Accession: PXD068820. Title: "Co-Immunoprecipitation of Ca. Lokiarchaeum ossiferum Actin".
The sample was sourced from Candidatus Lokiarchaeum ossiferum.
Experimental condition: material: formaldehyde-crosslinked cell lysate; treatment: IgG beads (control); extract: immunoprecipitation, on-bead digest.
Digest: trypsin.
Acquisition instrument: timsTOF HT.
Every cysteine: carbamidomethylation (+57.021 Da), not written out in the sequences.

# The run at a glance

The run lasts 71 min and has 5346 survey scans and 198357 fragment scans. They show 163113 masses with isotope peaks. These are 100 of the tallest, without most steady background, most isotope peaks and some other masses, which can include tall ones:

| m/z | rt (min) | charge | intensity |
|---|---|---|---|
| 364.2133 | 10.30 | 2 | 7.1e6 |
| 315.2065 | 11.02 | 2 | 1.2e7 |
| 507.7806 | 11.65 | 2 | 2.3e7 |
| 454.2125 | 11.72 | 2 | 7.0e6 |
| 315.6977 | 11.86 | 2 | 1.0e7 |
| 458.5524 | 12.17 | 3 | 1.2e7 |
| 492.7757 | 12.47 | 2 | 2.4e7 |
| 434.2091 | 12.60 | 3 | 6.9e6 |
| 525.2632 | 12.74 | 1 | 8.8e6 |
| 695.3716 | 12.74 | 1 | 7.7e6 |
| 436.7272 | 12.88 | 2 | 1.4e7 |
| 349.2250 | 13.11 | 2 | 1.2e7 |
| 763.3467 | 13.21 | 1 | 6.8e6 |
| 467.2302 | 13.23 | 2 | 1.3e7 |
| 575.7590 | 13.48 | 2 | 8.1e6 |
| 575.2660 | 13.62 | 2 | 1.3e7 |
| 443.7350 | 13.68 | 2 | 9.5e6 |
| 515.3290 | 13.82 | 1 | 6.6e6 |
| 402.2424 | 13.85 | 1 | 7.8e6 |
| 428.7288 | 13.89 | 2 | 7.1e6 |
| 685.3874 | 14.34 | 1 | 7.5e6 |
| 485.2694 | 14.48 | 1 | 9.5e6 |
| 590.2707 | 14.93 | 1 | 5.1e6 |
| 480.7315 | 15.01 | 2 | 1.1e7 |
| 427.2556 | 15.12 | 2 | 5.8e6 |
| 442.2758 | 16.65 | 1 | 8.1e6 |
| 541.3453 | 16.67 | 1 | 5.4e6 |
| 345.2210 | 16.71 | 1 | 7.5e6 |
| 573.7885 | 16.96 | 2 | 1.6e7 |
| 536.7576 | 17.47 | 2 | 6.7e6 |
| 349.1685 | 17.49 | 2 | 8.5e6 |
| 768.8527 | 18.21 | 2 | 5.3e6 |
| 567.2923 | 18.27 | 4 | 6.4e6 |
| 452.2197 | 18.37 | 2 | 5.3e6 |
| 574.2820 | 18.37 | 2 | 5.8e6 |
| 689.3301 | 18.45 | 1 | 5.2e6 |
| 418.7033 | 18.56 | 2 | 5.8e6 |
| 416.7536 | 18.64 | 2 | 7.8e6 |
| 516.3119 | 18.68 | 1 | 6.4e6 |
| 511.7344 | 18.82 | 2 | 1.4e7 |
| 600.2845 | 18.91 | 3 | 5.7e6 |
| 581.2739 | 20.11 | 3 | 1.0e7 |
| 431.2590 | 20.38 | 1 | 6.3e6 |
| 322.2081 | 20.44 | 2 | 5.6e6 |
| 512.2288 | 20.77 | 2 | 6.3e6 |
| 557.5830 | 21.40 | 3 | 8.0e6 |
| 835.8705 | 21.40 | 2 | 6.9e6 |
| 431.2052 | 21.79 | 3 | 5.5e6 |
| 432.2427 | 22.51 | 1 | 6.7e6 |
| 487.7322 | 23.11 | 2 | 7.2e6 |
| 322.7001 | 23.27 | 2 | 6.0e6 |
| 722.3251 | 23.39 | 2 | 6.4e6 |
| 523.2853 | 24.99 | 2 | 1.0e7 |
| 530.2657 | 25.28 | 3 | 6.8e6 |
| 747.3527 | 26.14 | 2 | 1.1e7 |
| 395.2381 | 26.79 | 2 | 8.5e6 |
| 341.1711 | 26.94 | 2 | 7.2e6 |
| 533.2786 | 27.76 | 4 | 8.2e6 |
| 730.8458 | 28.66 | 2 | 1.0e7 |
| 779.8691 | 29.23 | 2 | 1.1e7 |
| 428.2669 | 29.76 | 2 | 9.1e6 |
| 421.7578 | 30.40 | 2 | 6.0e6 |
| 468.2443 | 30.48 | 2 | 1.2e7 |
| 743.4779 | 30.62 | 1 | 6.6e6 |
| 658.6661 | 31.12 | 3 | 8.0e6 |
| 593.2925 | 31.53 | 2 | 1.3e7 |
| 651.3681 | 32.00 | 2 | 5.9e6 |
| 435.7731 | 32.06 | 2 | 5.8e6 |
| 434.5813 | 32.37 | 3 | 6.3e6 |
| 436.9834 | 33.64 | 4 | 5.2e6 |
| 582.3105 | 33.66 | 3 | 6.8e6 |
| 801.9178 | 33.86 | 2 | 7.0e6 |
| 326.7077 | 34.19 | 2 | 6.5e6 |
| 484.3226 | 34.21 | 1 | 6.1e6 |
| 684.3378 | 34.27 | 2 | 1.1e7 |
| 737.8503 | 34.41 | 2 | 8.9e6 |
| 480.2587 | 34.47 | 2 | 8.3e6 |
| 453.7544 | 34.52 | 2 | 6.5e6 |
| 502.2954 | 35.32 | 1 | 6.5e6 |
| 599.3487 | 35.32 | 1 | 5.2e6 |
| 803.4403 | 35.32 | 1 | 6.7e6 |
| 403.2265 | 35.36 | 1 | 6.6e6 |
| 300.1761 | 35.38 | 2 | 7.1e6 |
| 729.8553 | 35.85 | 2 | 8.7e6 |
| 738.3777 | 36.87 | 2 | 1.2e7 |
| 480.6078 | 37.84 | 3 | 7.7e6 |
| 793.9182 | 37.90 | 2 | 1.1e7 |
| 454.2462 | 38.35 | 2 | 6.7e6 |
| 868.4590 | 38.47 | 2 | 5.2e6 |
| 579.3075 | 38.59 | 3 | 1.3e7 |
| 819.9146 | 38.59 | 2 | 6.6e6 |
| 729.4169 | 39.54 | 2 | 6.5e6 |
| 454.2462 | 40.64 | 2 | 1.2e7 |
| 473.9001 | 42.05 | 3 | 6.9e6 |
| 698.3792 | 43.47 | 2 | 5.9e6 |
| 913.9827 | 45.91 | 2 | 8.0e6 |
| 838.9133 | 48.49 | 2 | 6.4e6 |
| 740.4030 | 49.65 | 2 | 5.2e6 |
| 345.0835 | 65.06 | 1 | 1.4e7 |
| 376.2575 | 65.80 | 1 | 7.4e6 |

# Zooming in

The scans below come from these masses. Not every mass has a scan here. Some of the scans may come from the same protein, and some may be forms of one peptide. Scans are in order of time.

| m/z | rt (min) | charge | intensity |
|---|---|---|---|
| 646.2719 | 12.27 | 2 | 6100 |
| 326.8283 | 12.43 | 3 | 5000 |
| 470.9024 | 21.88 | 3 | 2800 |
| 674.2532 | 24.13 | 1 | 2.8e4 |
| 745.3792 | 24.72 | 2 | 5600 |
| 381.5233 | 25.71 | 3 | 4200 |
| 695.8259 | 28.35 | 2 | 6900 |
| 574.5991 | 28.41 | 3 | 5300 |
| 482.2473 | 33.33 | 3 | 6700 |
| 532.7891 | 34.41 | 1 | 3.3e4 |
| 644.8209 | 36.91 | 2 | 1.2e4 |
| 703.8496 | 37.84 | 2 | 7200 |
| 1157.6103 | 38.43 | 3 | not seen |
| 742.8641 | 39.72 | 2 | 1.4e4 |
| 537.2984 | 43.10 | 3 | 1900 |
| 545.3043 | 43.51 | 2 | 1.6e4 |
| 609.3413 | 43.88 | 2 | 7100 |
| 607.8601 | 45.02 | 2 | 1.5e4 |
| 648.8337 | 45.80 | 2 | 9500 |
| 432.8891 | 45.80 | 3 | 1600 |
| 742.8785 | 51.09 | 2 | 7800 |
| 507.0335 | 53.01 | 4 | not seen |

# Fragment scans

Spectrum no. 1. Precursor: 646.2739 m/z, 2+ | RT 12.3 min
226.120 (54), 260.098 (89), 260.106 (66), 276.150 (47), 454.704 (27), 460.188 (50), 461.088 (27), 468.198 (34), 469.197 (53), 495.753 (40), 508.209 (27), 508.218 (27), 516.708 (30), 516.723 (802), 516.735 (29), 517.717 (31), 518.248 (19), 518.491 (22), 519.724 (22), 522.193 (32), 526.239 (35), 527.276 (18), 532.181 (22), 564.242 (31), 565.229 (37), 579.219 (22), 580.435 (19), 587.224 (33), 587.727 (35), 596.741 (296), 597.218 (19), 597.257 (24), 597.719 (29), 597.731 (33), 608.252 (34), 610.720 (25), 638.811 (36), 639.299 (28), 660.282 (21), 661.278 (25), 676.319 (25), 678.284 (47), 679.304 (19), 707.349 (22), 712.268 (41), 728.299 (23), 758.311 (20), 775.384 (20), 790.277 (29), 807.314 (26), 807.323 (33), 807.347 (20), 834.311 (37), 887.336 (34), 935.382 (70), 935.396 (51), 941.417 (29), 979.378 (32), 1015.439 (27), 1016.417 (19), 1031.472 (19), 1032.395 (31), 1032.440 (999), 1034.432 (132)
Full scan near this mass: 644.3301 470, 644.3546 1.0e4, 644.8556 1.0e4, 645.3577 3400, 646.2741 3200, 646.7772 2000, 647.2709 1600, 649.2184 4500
Rank 1: VCPQENQCEK (99%)
Identified fragments: 1032.440 [y8] | 516.723 [y8^2] | 596.741 [y9^2] | 935.382 [y7] | 260.106 [b2] | 226.120 [internal-PQ] | 678.284 [y5] | 587.727 [y9-H2O^2] | 468.198 [y7^2] | 807.323 [y6] | 564.242 [y4] | 508.209 [y8-NH3^2] | 597.257 [internal-PQENQ] | 728.299 [b6] | 532.181 [internal-ENQC] | 660.282 [y5-H2O]

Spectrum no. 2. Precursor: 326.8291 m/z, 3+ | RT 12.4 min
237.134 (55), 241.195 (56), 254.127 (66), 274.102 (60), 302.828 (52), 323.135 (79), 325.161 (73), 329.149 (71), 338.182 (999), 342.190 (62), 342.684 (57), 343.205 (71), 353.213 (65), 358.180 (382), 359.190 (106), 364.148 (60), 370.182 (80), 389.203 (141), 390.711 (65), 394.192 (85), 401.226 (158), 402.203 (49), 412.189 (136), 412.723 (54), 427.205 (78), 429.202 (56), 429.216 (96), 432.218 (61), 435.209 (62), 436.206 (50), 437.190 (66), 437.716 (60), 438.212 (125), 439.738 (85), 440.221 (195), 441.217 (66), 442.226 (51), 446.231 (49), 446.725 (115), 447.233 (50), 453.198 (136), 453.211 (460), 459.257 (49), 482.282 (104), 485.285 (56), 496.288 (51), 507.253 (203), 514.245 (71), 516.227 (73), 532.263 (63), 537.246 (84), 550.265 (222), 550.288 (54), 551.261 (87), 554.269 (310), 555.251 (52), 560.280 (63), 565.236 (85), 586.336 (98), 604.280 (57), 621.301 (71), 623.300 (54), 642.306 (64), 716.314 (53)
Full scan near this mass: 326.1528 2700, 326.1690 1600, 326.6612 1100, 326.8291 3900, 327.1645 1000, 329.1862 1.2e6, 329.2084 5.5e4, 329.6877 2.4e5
Rank 1: SNRAPDYR (99%)
Identified fragments: 338.182 [y2] | 453.211 [y3] | 358.180 [b3] | 550.265 [y4] | 401.226 [a4] | 389.203 [y6^2] | 412.189 [b4-NH3] | 429.216 [b4] | 621.301 [y5] | 342.190 [internal-NRA] | 437.716 [y7-NH3^2] | 604.280 [y5-NH3] | 623.300 [b6-H2O] | 446.231 [y7^2]

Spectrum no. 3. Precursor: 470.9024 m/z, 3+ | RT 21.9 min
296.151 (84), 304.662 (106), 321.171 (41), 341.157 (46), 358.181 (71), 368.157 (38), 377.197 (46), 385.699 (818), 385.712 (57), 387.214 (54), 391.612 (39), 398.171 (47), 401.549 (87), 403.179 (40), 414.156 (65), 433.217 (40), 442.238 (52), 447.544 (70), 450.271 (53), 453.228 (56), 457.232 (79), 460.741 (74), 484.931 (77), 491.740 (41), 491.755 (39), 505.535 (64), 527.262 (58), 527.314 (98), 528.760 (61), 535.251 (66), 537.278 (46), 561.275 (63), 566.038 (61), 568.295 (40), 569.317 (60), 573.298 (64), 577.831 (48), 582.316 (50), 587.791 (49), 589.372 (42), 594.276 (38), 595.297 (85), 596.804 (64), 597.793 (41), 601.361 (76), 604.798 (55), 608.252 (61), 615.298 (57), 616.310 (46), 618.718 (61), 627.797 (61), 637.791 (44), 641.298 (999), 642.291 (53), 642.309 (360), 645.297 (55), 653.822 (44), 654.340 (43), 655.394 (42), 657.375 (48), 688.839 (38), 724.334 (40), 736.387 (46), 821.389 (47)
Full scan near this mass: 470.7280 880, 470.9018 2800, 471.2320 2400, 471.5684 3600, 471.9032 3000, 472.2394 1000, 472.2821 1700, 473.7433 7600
Rank 1: SNRAPDYRFER (80%)
Identified fragments: 641.298 [b6] | 385.699 [y5^2] | 358.181 [b3] | 596.804 [y9-NH3^2] | 527.262 [y8^2] | 341.157 [b3-NH3] | 653.822 [y10-NH3^2] | 491.740 [y7^2] | 433.217 [y3-H2O]

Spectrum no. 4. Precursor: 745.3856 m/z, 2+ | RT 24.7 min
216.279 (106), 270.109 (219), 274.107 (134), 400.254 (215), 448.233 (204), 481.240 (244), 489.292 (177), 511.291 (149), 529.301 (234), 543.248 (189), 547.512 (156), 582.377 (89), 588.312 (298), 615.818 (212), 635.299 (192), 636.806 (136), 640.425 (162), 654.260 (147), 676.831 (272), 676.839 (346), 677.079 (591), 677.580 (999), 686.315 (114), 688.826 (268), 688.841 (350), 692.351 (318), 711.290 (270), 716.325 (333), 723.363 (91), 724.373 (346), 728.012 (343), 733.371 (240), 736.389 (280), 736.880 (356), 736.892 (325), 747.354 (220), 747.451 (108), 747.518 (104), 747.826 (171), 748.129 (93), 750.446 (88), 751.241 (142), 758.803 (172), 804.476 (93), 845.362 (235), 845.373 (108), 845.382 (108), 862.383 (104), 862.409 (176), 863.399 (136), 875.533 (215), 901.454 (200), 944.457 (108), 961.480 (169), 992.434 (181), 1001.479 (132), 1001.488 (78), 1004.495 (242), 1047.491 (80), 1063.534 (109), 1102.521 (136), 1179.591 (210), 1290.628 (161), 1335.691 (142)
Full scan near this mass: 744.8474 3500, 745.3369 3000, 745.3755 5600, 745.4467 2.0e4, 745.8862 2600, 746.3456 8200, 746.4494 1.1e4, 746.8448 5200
Rank 1: ISNITVEEDSARR (99%)
Identified fragments: 736.880 [p-NH3^2] | 688.841 [y12^2] | 716.325 [y6-NH3] | 736.892 [p-H2O^2 M+1] | 588.312 [y10^2] | 736.389 [p-H2O^2] | 481.240 [y8^2] | 733.371 [y6] | 529.301 [b5] | 489.292 [y4] | 862.409 [y7] | 961.480 [y8] | 511.291 [b5-H2O] | 636.806 [y11-NH3^2] | 274.107 [internal-DSA] | 1001.479 [b9] | 845.373 [y7-NH3] | 944.457 [y8-NH3]

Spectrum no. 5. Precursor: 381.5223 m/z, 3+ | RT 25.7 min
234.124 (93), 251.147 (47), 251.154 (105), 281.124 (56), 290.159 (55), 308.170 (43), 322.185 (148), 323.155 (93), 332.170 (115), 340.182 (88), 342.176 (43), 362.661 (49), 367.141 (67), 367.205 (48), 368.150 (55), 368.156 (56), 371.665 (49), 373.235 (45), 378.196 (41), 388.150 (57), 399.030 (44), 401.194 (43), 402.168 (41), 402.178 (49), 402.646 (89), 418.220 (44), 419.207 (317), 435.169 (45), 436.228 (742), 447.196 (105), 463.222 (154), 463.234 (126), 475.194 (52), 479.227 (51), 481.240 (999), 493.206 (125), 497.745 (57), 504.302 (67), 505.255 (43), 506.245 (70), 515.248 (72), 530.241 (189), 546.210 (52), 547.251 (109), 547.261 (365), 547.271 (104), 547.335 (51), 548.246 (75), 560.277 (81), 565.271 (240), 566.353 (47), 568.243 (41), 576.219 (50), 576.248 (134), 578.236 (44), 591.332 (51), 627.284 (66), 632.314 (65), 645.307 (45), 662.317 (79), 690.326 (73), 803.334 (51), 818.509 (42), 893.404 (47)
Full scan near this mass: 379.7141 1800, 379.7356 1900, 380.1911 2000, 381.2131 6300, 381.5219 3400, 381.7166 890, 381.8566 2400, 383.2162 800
Rank 1: not identified

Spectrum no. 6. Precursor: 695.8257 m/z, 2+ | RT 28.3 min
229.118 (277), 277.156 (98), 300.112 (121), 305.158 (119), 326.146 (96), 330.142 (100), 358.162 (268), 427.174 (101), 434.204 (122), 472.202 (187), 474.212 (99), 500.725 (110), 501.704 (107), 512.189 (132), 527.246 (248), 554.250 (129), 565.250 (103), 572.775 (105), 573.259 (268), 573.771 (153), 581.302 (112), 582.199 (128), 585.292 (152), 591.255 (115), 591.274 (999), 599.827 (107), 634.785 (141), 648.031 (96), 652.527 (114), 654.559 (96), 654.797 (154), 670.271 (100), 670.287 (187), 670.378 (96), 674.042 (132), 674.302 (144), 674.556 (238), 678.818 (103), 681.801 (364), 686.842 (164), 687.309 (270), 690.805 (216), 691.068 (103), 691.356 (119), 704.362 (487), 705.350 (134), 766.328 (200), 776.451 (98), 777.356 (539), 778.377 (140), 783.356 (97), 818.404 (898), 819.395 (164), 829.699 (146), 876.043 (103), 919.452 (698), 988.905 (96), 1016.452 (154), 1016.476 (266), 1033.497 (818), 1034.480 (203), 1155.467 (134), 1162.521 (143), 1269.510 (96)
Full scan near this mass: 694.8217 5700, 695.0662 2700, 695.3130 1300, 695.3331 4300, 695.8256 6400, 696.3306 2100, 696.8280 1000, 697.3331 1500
Rank 1: DLENTNLSAEER (99%)
Identified fragments: 591.274 [y5] | 818.404 [y7] | 1033.497 [y9] | 919.452 [y8] | 704.362 [y6] | 229.118 [b2] | 687.309 [p-NH3^2] | 358.162 [b3] | 573.259 [b5] | 1016.476 [y9-NH3] | 472.202 [b4] | 1162.521 [y10] | 572.775 [y10-H2O^2] | 330.142 [internal-NTN] | 670.271 [b6-NH3] | 783.356 [b7-NH3]

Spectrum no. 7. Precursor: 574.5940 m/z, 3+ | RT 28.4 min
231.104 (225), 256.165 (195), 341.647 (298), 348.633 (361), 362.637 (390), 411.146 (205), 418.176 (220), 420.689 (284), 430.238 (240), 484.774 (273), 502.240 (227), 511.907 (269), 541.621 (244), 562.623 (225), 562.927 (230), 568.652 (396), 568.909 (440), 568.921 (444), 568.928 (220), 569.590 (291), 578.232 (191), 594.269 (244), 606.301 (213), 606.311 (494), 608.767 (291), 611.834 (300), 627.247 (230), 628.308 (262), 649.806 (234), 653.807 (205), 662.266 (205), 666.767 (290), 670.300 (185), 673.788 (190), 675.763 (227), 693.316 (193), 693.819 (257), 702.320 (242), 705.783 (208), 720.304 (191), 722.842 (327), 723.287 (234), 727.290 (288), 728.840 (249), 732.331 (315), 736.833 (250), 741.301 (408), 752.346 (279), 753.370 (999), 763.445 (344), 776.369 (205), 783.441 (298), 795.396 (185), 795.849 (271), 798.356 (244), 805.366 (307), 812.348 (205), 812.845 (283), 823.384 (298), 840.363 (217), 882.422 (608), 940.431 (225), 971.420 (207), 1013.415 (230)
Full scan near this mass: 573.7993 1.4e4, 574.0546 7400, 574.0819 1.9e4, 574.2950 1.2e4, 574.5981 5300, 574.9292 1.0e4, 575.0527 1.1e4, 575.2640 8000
Rank 1: ISHCENVEFASDVSK (90%)
Identified fragments: 753.370 [y7] | 882.422 [y8] | 606.311 [y6] | 568.921 [p-NH3^3] | 741.301 [b6] | 362.637 [b6-NH3^2] | 420.689 [b7^2] | 795.849 [y14-H2O^2] | 594.269 [b10^2] | 430.238 [y4-H2O] | 723.287 [b6-H2O] | 627.247 [b5] | 840.363 [b7]

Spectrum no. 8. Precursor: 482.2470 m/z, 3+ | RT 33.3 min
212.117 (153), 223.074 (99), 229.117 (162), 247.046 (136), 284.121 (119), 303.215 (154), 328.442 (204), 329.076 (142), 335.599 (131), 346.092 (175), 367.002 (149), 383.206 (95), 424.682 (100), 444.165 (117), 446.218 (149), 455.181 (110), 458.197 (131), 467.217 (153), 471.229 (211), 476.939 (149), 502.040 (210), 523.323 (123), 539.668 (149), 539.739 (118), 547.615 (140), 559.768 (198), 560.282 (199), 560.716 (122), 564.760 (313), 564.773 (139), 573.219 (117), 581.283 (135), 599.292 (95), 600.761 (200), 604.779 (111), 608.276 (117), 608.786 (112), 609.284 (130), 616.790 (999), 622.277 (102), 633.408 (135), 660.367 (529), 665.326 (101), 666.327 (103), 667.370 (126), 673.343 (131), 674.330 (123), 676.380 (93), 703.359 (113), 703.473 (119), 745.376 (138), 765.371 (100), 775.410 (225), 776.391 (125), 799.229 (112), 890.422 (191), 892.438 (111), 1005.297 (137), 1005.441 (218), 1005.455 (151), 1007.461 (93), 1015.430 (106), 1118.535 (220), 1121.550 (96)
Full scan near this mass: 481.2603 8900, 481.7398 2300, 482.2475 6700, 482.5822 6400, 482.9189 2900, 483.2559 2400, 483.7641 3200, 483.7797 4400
Rank 1: VLNLDDDEIDKR (99%)
Identified fragments: 616.790 [y10^2] | 660.367 [y5] | 775.410 [y6] | 1118.535 [y9] | 559.768 [y9^2] | 890.422 [y7] | 346.092 [internal-DDD] | 303.215 [y2] | 1005.455 [y8] | 673.343 [y11^2] | 608.276 [y10-NH3^2]

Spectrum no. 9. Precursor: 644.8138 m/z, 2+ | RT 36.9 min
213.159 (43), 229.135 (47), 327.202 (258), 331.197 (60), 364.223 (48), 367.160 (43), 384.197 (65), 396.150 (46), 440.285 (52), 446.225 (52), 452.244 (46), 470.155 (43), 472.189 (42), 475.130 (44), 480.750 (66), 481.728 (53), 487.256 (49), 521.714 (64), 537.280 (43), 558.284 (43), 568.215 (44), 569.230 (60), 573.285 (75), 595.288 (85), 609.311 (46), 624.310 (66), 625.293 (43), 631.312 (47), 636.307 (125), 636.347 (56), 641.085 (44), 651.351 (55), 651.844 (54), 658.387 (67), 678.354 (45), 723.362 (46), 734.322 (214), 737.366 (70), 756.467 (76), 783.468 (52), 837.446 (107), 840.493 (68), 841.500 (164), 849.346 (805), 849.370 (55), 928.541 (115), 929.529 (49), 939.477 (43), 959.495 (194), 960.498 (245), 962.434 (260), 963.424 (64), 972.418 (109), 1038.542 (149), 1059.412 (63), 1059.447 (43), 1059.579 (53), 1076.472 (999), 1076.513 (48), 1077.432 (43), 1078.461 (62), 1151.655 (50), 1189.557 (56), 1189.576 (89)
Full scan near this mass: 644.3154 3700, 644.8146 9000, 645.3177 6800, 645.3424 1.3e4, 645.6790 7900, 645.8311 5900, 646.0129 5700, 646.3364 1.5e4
Against scan 8, the neutral mass is about 156.11 Da lighter. Shifted by that mass, divided by the ion's charge: that scan's y7 to 734.322 (y6 here), y8 to 849.346 (y7 here), y9 to 962.434 (y8 here), y11^2 to 595.288 (y10^2 here).
Rank 1: VLNLDDDEIDK (99%)
Identified fragments: 1076.472 [y9] | 849.346 [y7] | 962.434 [y8] | 327.202 [b3] | 734.322 [y6] | 636.307 [p-NH3^2] | 595.288 [y10^2] | 1189.557 [y10] | 481.728 [y8^2] | 440.285 [b4] | 475.130 [internal-DDDE] | 1059.447 [y9-NH3] | 213.159 [b2]

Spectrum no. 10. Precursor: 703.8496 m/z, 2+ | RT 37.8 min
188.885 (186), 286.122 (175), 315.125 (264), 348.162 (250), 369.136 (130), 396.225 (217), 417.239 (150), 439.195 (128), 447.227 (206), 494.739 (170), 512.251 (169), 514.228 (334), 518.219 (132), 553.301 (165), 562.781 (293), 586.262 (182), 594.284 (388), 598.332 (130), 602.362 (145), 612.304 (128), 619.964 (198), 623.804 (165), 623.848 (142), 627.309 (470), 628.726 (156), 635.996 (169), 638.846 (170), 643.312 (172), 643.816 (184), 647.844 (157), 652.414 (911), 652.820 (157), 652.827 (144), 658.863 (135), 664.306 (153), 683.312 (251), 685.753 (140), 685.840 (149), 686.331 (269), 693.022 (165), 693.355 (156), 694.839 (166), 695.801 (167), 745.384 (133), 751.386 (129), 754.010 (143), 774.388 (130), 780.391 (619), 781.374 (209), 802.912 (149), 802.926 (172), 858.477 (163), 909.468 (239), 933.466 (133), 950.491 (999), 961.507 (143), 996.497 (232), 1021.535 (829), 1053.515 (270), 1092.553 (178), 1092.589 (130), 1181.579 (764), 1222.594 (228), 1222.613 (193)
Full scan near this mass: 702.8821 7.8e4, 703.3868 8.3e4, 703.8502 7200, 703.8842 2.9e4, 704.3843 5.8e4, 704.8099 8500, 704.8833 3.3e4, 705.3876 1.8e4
Rank 1: GQEAAGISVFDANK (99%)
Identified fragments: 950.491 [y9] | 1021.535 [y10] | 780.391 [y7] | 627.309 [b7] | 594.284 [y5] | 514.228 [b6] | 315.125 [b3] | 447.227 [y4] | 1092.553 [y11] | 694.839 [p-H2O^2] | 693.355 [y6] | 933.466 [y9-NH3] | 369.136 [b4-NH3] | 439.195 [b5-H2O]

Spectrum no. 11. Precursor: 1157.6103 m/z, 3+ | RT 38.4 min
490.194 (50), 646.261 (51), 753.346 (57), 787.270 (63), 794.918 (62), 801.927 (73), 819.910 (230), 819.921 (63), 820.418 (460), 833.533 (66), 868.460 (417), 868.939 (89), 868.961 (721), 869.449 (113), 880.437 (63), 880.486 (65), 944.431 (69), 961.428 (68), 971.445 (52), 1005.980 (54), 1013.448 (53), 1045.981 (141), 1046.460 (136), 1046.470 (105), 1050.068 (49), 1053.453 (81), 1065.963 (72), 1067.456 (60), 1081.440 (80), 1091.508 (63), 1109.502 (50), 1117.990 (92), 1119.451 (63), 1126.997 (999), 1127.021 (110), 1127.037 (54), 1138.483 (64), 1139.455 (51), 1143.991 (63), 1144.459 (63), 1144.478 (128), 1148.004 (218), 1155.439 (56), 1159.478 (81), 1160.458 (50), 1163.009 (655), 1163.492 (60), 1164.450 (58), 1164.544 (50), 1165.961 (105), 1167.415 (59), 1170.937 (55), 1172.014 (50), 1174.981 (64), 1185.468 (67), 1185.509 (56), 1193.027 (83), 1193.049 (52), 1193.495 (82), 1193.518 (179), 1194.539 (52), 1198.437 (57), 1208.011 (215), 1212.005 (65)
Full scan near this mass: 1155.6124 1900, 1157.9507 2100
Rank 1: no reliable match

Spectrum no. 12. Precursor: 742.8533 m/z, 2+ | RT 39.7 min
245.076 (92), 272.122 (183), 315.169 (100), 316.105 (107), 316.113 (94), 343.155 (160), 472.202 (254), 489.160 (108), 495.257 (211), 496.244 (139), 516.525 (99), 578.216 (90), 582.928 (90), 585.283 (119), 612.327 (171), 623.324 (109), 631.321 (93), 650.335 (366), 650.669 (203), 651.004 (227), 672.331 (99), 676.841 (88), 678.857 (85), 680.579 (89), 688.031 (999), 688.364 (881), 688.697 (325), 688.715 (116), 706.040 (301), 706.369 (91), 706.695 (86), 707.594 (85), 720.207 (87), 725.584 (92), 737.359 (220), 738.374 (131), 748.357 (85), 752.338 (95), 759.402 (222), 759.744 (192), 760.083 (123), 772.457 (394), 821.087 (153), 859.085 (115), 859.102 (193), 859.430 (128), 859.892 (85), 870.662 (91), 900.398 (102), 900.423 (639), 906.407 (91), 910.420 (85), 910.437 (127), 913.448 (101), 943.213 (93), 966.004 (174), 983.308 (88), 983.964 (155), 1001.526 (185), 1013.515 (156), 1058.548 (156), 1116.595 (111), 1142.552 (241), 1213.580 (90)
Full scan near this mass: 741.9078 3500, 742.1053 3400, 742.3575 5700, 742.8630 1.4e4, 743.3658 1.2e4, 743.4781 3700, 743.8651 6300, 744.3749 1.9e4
Rank 1: GVDAEIYNQFSNK (99%)
Identified fragments: 900.423 [y7] | 472.202 [b5] | 1142.552 [y9] | 737.359 [y6] | 495.257 [y4] | 272.122 [b3] | 343.155 [b4] | 1013.515 [y8] | 585.283 [b6] | 623.324 [y5] | 315.169 [a4] | 316.113 [internal-DAE] | 1213.580 [y10] | 748.357 [b7]

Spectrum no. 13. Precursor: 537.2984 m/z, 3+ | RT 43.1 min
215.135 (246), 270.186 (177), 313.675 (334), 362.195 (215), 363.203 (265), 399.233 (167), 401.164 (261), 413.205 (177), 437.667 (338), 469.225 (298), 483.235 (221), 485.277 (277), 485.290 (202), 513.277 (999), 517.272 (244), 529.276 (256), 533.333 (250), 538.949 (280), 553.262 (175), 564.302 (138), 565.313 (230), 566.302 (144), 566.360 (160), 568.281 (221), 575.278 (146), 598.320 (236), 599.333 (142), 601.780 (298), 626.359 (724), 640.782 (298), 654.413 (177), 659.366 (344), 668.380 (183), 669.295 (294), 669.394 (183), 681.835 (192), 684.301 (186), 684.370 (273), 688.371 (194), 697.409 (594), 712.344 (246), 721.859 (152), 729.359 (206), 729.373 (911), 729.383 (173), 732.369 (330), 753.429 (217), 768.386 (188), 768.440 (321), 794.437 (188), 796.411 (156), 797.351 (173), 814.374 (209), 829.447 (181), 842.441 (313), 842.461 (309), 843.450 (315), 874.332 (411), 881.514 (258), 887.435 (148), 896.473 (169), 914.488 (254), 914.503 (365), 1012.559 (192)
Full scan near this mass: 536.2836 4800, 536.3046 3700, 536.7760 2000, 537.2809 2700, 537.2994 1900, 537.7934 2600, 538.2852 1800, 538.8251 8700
Rank 1: RIENIAAIMLNHSK (99%)
Identified fragments: 513.277 [b4] | 729.373 [y6] | 626.359 [b5] | 697.409 [b6] | 768.440 [b7] | 842.461 [y7] | 881.514 [b8] | 712.344 [y6-NH3] | 598.320 [y5] | 1012.559 [b9] | 896.473 [y8-NH3] | 399.233 [b3]

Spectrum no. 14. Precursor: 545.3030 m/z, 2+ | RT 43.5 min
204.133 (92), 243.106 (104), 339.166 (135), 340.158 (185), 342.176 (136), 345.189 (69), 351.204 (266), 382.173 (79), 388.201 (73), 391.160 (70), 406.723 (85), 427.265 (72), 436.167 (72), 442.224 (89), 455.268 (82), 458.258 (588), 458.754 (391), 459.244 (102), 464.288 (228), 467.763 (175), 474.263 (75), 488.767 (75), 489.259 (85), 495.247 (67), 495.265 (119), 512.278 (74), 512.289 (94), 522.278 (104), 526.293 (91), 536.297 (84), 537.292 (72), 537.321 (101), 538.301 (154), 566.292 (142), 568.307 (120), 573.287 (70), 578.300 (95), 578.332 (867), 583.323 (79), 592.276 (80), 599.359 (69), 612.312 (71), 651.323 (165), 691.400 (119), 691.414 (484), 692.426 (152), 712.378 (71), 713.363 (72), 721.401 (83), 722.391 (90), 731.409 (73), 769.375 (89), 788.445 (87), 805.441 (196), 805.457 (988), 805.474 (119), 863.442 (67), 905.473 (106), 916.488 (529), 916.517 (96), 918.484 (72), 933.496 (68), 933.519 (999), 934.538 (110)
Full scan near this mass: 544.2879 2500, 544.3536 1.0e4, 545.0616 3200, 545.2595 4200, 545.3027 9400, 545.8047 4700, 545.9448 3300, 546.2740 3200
Rank 1: GVQNLNLFGK (99%)
Identified fragments: 933.519 [y8] | 805.457 [y7] | 578.332 [y5] | 916.488 [y8-NH3] | 691.414 [y6] | 458.754 [y8-NH3^2] | 351.204 [y3] | 464.288 [y4] | 342.176 [internal-VQN] | 204.133 [y2] | 722.391 [b7-NH3] | 536.297 [p-H2O^2] | 721.401 [b7-H2O] | 382.173 [b4-NH3] | 512.278 [b5]

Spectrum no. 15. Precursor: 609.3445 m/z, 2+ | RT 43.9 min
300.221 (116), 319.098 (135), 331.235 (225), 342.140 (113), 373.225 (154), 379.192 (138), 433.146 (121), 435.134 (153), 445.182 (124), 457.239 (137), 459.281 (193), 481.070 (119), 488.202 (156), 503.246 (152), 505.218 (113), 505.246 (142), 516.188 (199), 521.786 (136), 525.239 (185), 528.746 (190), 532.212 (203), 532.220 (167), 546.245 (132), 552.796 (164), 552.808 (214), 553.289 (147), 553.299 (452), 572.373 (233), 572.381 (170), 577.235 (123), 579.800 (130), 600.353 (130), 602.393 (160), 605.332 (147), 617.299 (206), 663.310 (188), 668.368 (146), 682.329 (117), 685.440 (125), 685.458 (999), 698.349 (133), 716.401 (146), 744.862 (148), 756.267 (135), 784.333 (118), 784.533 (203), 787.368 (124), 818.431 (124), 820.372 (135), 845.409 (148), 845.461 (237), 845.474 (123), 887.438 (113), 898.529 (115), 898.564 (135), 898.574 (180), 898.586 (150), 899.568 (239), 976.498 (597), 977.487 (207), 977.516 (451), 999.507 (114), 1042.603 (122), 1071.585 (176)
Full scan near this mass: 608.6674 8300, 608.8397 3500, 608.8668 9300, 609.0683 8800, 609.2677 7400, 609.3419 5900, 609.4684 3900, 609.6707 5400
Rank 1: TGCNVLLQIAK with an M+1 precursor (90%)
Identified fragments: 685.458 [y6] | 572.373 [y5] | 331.235 [y3] | 784.533 [y7] | 898.574 [y8] | 532.220 [b5] | 433.146 [b4]
Apparently also in the isolation window: IKMEDLDIIK (2+), giving 373.225 [b3] | 617.299 [b5] | 845.409 [b7] | 845.461 [y7] | 976.498 [y8] | 1071.585 [b9]

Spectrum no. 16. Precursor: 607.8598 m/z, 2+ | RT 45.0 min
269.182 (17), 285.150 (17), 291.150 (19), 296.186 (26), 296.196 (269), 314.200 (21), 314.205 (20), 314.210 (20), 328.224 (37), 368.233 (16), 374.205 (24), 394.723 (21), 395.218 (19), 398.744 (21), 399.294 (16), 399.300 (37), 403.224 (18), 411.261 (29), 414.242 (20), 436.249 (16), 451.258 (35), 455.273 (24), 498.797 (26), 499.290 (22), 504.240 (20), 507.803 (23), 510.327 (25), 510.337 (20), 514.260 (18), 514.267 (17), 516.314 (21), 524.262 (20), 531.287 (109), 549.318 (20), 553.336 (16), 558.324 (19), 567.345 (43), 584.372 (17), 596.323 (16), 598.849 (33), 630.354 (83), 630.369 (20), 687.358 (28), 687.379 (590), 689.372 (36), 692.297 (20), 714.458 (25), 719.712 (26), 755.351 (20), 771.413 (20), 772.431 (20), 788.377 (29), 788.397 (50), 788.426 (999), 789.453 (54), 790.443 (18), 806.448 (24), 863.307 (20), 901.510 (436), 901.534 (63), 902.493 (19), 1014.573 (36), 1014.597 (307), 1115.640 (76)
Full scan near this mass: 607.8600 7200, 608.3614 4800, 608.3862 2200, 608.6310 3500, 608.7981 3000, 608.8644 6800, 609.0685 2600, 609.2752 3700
Rank 1: VTLITGVQLDR (99%)
Identified fragments: 788.426 [y7] | 687.379 [y6] | 901.510 [y8] | 1014.597 [y9] | 296.196 [b3-H2O] | 531.287 [y4] | 630.354 [y5] | 1115.640 [y10] | 567.345 [b6-H2O] | 328.224 [internal-TLI] | 451.258 [y8^2] | 598.849 [p-H2O^2] | 498.797 [y9-H2O^2] | 510.327 [b5-H2O] | 507.803 [y9^2] | 499.290 [y9-NH3^2] | 314.205 [b3] | 549.318 [y10-H2O^2] | 558.324 [y10^2] | 403.224 [y3] | 514.260 [y4-NH3]

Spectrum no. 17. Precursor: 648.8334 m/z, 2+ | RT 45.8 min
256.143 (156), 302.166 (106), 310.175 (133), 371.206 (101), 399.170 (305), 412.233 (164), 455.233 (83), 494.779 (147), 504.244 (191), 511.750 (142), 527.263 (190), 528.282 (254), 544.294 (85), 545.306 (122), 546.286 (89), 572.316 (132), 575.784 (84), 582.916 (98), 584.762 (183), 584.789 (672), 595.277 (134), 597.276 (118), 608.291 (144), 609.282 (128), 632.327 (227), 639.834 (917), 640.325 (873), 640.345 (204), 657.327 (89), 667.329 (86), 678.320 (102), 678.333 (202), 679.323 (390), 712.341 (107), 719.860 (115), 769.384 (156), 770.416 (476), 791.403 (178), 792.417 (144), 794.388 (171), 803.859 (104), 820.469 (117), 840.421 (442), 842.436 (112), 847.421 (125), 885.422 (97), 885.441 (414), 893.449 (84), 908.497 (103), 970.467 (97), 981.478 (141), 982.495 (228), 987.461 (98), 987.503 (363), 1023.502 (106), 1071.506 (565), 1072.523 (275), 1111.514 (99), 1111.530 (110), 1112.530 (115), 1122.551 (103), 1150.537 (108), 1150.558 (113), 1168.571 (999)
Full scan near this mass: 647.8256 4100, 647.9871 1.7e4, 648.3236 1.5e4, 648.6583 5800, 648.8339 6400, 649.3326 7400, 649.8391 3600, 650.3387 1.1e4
Rank 1: KPWDIEAFYK (99%)
Identified fragments: 1168.571 [y9] | 639.834 [p-H2O^2] | 640.325 [p-NH3^2] | 584.789 [y9^2] | 1071.506 [y8] | 770.416 [y6] | 840.421 [b7] | 885.441 [y7] | 987.503 [b8] | 399.170 [internal-PWD] | 528.282 [y4] | 640.345 [b5] | 527.263 [b4] | 412.233 [b3] | 769.384 [b6] | 310.175 [y2] | 1150.558 [b9] | 970.467 [b8-NH3] | 657.327 [y5] | 575.784 [b9^2]

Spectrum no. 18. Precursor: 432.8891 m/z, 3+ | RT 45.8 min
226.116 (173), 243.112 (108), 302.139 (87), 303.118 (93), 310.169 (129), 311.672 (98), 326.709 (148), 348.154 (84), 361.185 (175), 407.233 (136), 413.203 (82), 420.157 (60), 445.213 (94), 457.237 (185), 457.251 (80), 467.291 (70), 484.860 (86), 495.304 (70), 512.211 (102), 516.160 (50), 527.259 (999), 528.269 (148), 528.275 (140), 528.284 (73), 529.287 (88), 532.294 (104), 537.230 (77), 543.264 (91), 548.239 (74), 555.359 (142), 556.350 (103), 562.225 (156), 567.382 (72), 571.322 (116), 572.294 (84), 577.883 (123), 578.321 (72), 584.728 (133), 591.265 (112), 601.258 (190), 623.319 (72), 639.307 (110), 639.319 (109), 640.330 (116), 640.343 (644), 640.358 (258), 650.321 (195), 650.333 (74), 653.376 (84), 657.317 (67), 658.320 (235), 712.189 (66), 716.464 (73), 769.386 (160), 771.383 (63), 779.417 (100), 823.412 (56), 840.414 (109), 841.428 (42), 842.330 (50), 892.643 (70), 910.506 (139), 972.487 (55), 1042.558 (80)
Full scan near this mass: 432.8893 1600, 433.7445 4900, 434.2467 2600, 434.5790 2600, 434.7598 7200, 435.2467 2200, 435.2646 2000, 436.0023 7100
Same neutral mass as scan 17, in a different charge state and at about the same time. The peaks in common include that scan's b4, b5, b6, b7, y4 and y5.
Rank 1: KPWDIEAFYK (90%)
Identified fragments: 527.259 [b4] | 640.343 [b5] | 769.386 [b6] | 639.319 [y5-H2O] | 840.414 [b7] | 311.672 [b5-H2O^2] | 348.154 [internal-EAF] | 457.251 [y3] | 528.284 [y4] | 623.319 [b5-NH3] | 657.317 [y5] | 823.412 [b7-NH3]

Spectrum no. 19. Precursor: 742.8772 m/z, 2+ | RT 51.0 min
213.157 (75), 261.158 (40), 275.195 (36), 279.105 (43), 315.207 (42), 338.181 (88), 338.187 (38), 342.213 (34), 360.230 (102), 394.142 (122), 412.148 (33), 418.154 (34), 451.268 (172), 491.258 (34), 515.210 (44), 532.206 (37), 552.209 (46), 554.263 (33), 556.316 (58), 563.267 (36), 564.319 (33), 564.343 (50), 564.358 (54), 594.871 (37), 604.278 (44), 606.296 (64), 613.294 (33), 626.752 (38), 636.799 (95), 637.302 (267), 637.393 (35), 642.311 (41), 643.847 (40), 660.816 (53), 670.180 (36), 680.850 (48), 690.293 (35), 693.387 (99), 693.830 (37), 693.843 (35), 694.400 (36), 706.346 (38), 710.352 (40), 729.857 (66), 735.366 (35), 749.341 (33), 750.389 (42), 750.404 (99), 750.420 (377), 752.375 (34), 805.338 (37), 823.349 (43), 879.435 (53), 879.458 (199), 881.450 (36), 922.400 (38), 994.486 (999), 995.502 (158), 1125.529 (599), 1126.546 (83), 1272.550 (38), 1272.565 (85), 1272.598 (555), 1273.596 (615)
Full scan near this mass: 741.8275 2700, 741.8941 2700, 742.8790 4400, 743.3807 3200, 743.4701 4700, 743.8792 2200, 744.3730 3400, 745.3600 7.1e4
Rank 1: VIFMDEGEIIYR (99%)
Identified fragments: 994.486 [y8] | 1273.596 [y10 M+1] | 1125.529 [y9] | 1272.598 [y10] | 750.420 [y6] | 879.458 [y7] | 451.268 [y3] | 394.142 [internal-FMD] | 360.230 [b3] | 693.387 [y5] | 636.799 [y10^2] | 338.181 [y2] | 213.157 [b2] | 606.296 [b5] | 564.343 [y4] | 261.158 [internal-IF] | 563.267 [y9^2] | 342.213 [b3-H2O] | 554.263 [y9-H2O^2]

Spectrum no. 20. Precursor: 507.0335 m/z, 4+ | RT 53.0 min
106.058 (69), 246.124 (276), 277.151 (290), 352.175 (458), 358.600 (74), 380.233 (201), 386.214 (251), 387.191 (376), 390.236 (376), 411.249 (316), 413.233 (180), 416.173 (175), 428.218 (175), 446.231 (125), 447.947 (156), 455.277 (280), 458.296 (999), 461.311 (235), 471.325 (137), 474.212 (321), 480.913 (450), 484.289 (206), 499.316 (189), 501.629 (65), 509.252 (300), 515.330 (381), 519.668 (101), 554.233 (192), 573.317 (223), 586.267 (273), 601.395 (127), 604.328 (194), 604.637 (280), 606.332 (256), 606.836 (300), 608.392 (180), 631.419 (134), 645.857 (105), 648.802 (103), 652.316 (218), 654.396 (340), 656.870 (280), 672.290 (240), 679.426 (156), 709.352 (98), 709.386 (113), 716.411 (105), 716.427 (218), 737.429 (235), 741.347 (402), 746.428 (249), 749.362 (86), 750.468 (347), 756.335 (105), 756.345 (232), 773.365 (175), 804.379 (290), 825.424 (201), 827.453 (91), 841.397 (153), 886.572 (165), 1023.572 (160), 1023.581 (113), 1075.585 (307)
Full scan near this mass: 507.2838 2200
Rank 1: YLIPDLVSTCLAAHVKPK (90%)
Identified fragments: 390.236 [b3] | 750.468 [y7] | 606.836 [y11^2 M+1] | 277.151 [b2] | 606.332 [y11^2] | 608.392 [y5] | 679.426 [y6] | 471.325 [y4] | 1023.581 [y9] | 827.453 [b15^2]

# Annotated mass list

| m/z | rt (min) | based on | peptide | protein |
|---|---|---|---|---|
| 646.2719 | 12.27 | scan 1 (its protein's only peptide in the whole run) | VCPQENQCEK | Sulfide dehydrogenase subunit alpha (A0ABY6HUQ2) (rests on one peptide) |
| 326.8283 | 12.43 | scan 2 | SNRAPDYR | gatE |
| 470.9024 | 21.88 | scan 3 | SNRAPDYRFER (uncertain) | gatE, if the peptide is right |
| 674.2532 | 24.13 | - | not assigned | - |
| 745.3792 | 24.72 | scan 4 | ISNITVEEDSARR | gatE |
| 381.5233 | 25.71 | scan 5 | not assigned | - |
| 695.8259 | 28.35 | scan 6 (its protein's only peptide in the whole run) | DLENTNLSAEER | Uncharacterized protein (A0ABY6HTD0) (rests on one peptide) |
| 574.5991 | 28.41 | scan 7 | ISHCENVEFASDVSK | Uncharacterized protein (A0ABY6HLI5) |
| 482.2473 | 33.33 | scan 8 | VLNLDDDEIDKR | Trehalose/maltose import ATP-binding protein MalK (A0ABY6HUG6) |
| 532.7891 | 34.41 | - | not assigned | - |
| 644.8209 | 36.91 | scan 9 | VLNLDDDEIDK | Trehalose/maltose import ATP-binding protein MalK (A0ABY6HUG6) |
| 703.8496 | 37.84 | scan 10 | GQEAAGISVFDANK | purF |
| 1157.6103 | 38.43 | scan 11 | not assigned | - |
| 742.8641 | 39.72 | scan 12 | GVDAEIYNQFSNK | Uncharacterized protein (A0ABY6HLI5) |
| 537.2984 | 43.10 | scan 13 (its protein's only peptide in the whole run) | RIENIAAIMLNHSK | L-glutamate gamma-semialdehyde dehydrogenase (A0ABY6HND4) (rests on one peptide) |
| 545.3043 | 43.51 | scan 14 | GVQNLNLFGK | gatE |
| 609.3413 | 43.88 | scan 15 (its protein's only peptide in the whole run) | TGCNVLLQIAK with an M+1 precursor | Tetrahedral aminopeptidase (A0ABY6HNY3) (rests on one peptide) |
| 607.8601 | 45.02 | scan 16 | VTLITGVQLDR | gatE |
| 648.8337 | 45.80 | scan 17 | KPWDIEAFYK | gatE |
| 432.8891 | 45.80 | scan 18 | KPWDIEAFYK | gatE |
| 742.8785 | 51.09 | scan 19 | VIFMDEGEIIYR | Trehalose/maltose import ATP-binding protein MalK (A0ABY6HUG6) |
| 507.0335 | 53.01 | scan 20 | YLIPDLVSTCLAAHVKPK | Imidazolonepropionase (A0ABY6HMX3) |

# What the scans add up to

- Scans 2, 4, 14, 16, 17 and 18: 5 peptides of Glutamyl-tRNA(Gln) amidotransferase subunit E (gatE, A0ABY6HRA0). These scans cover residues 43-50, 162-174, 253-262, 341-351 and 478-487 of its 664 residues. Scan 3 may belong here too.
- Scans 7 and 12: 2 peptides of Uncharacterized protein (NEF87_000650, A0ABY6HLI5). These scans cover residues 16-28 and 95-109 of its 155 residues.
- Scans 8, 9 and 19: 3 peptides of Trehalose/maltose import ATP-binding protein MalK (NEF87_002474, A0ABY6HUG6). These scans cover residues 123-134 and 225-236 of its 262 residues.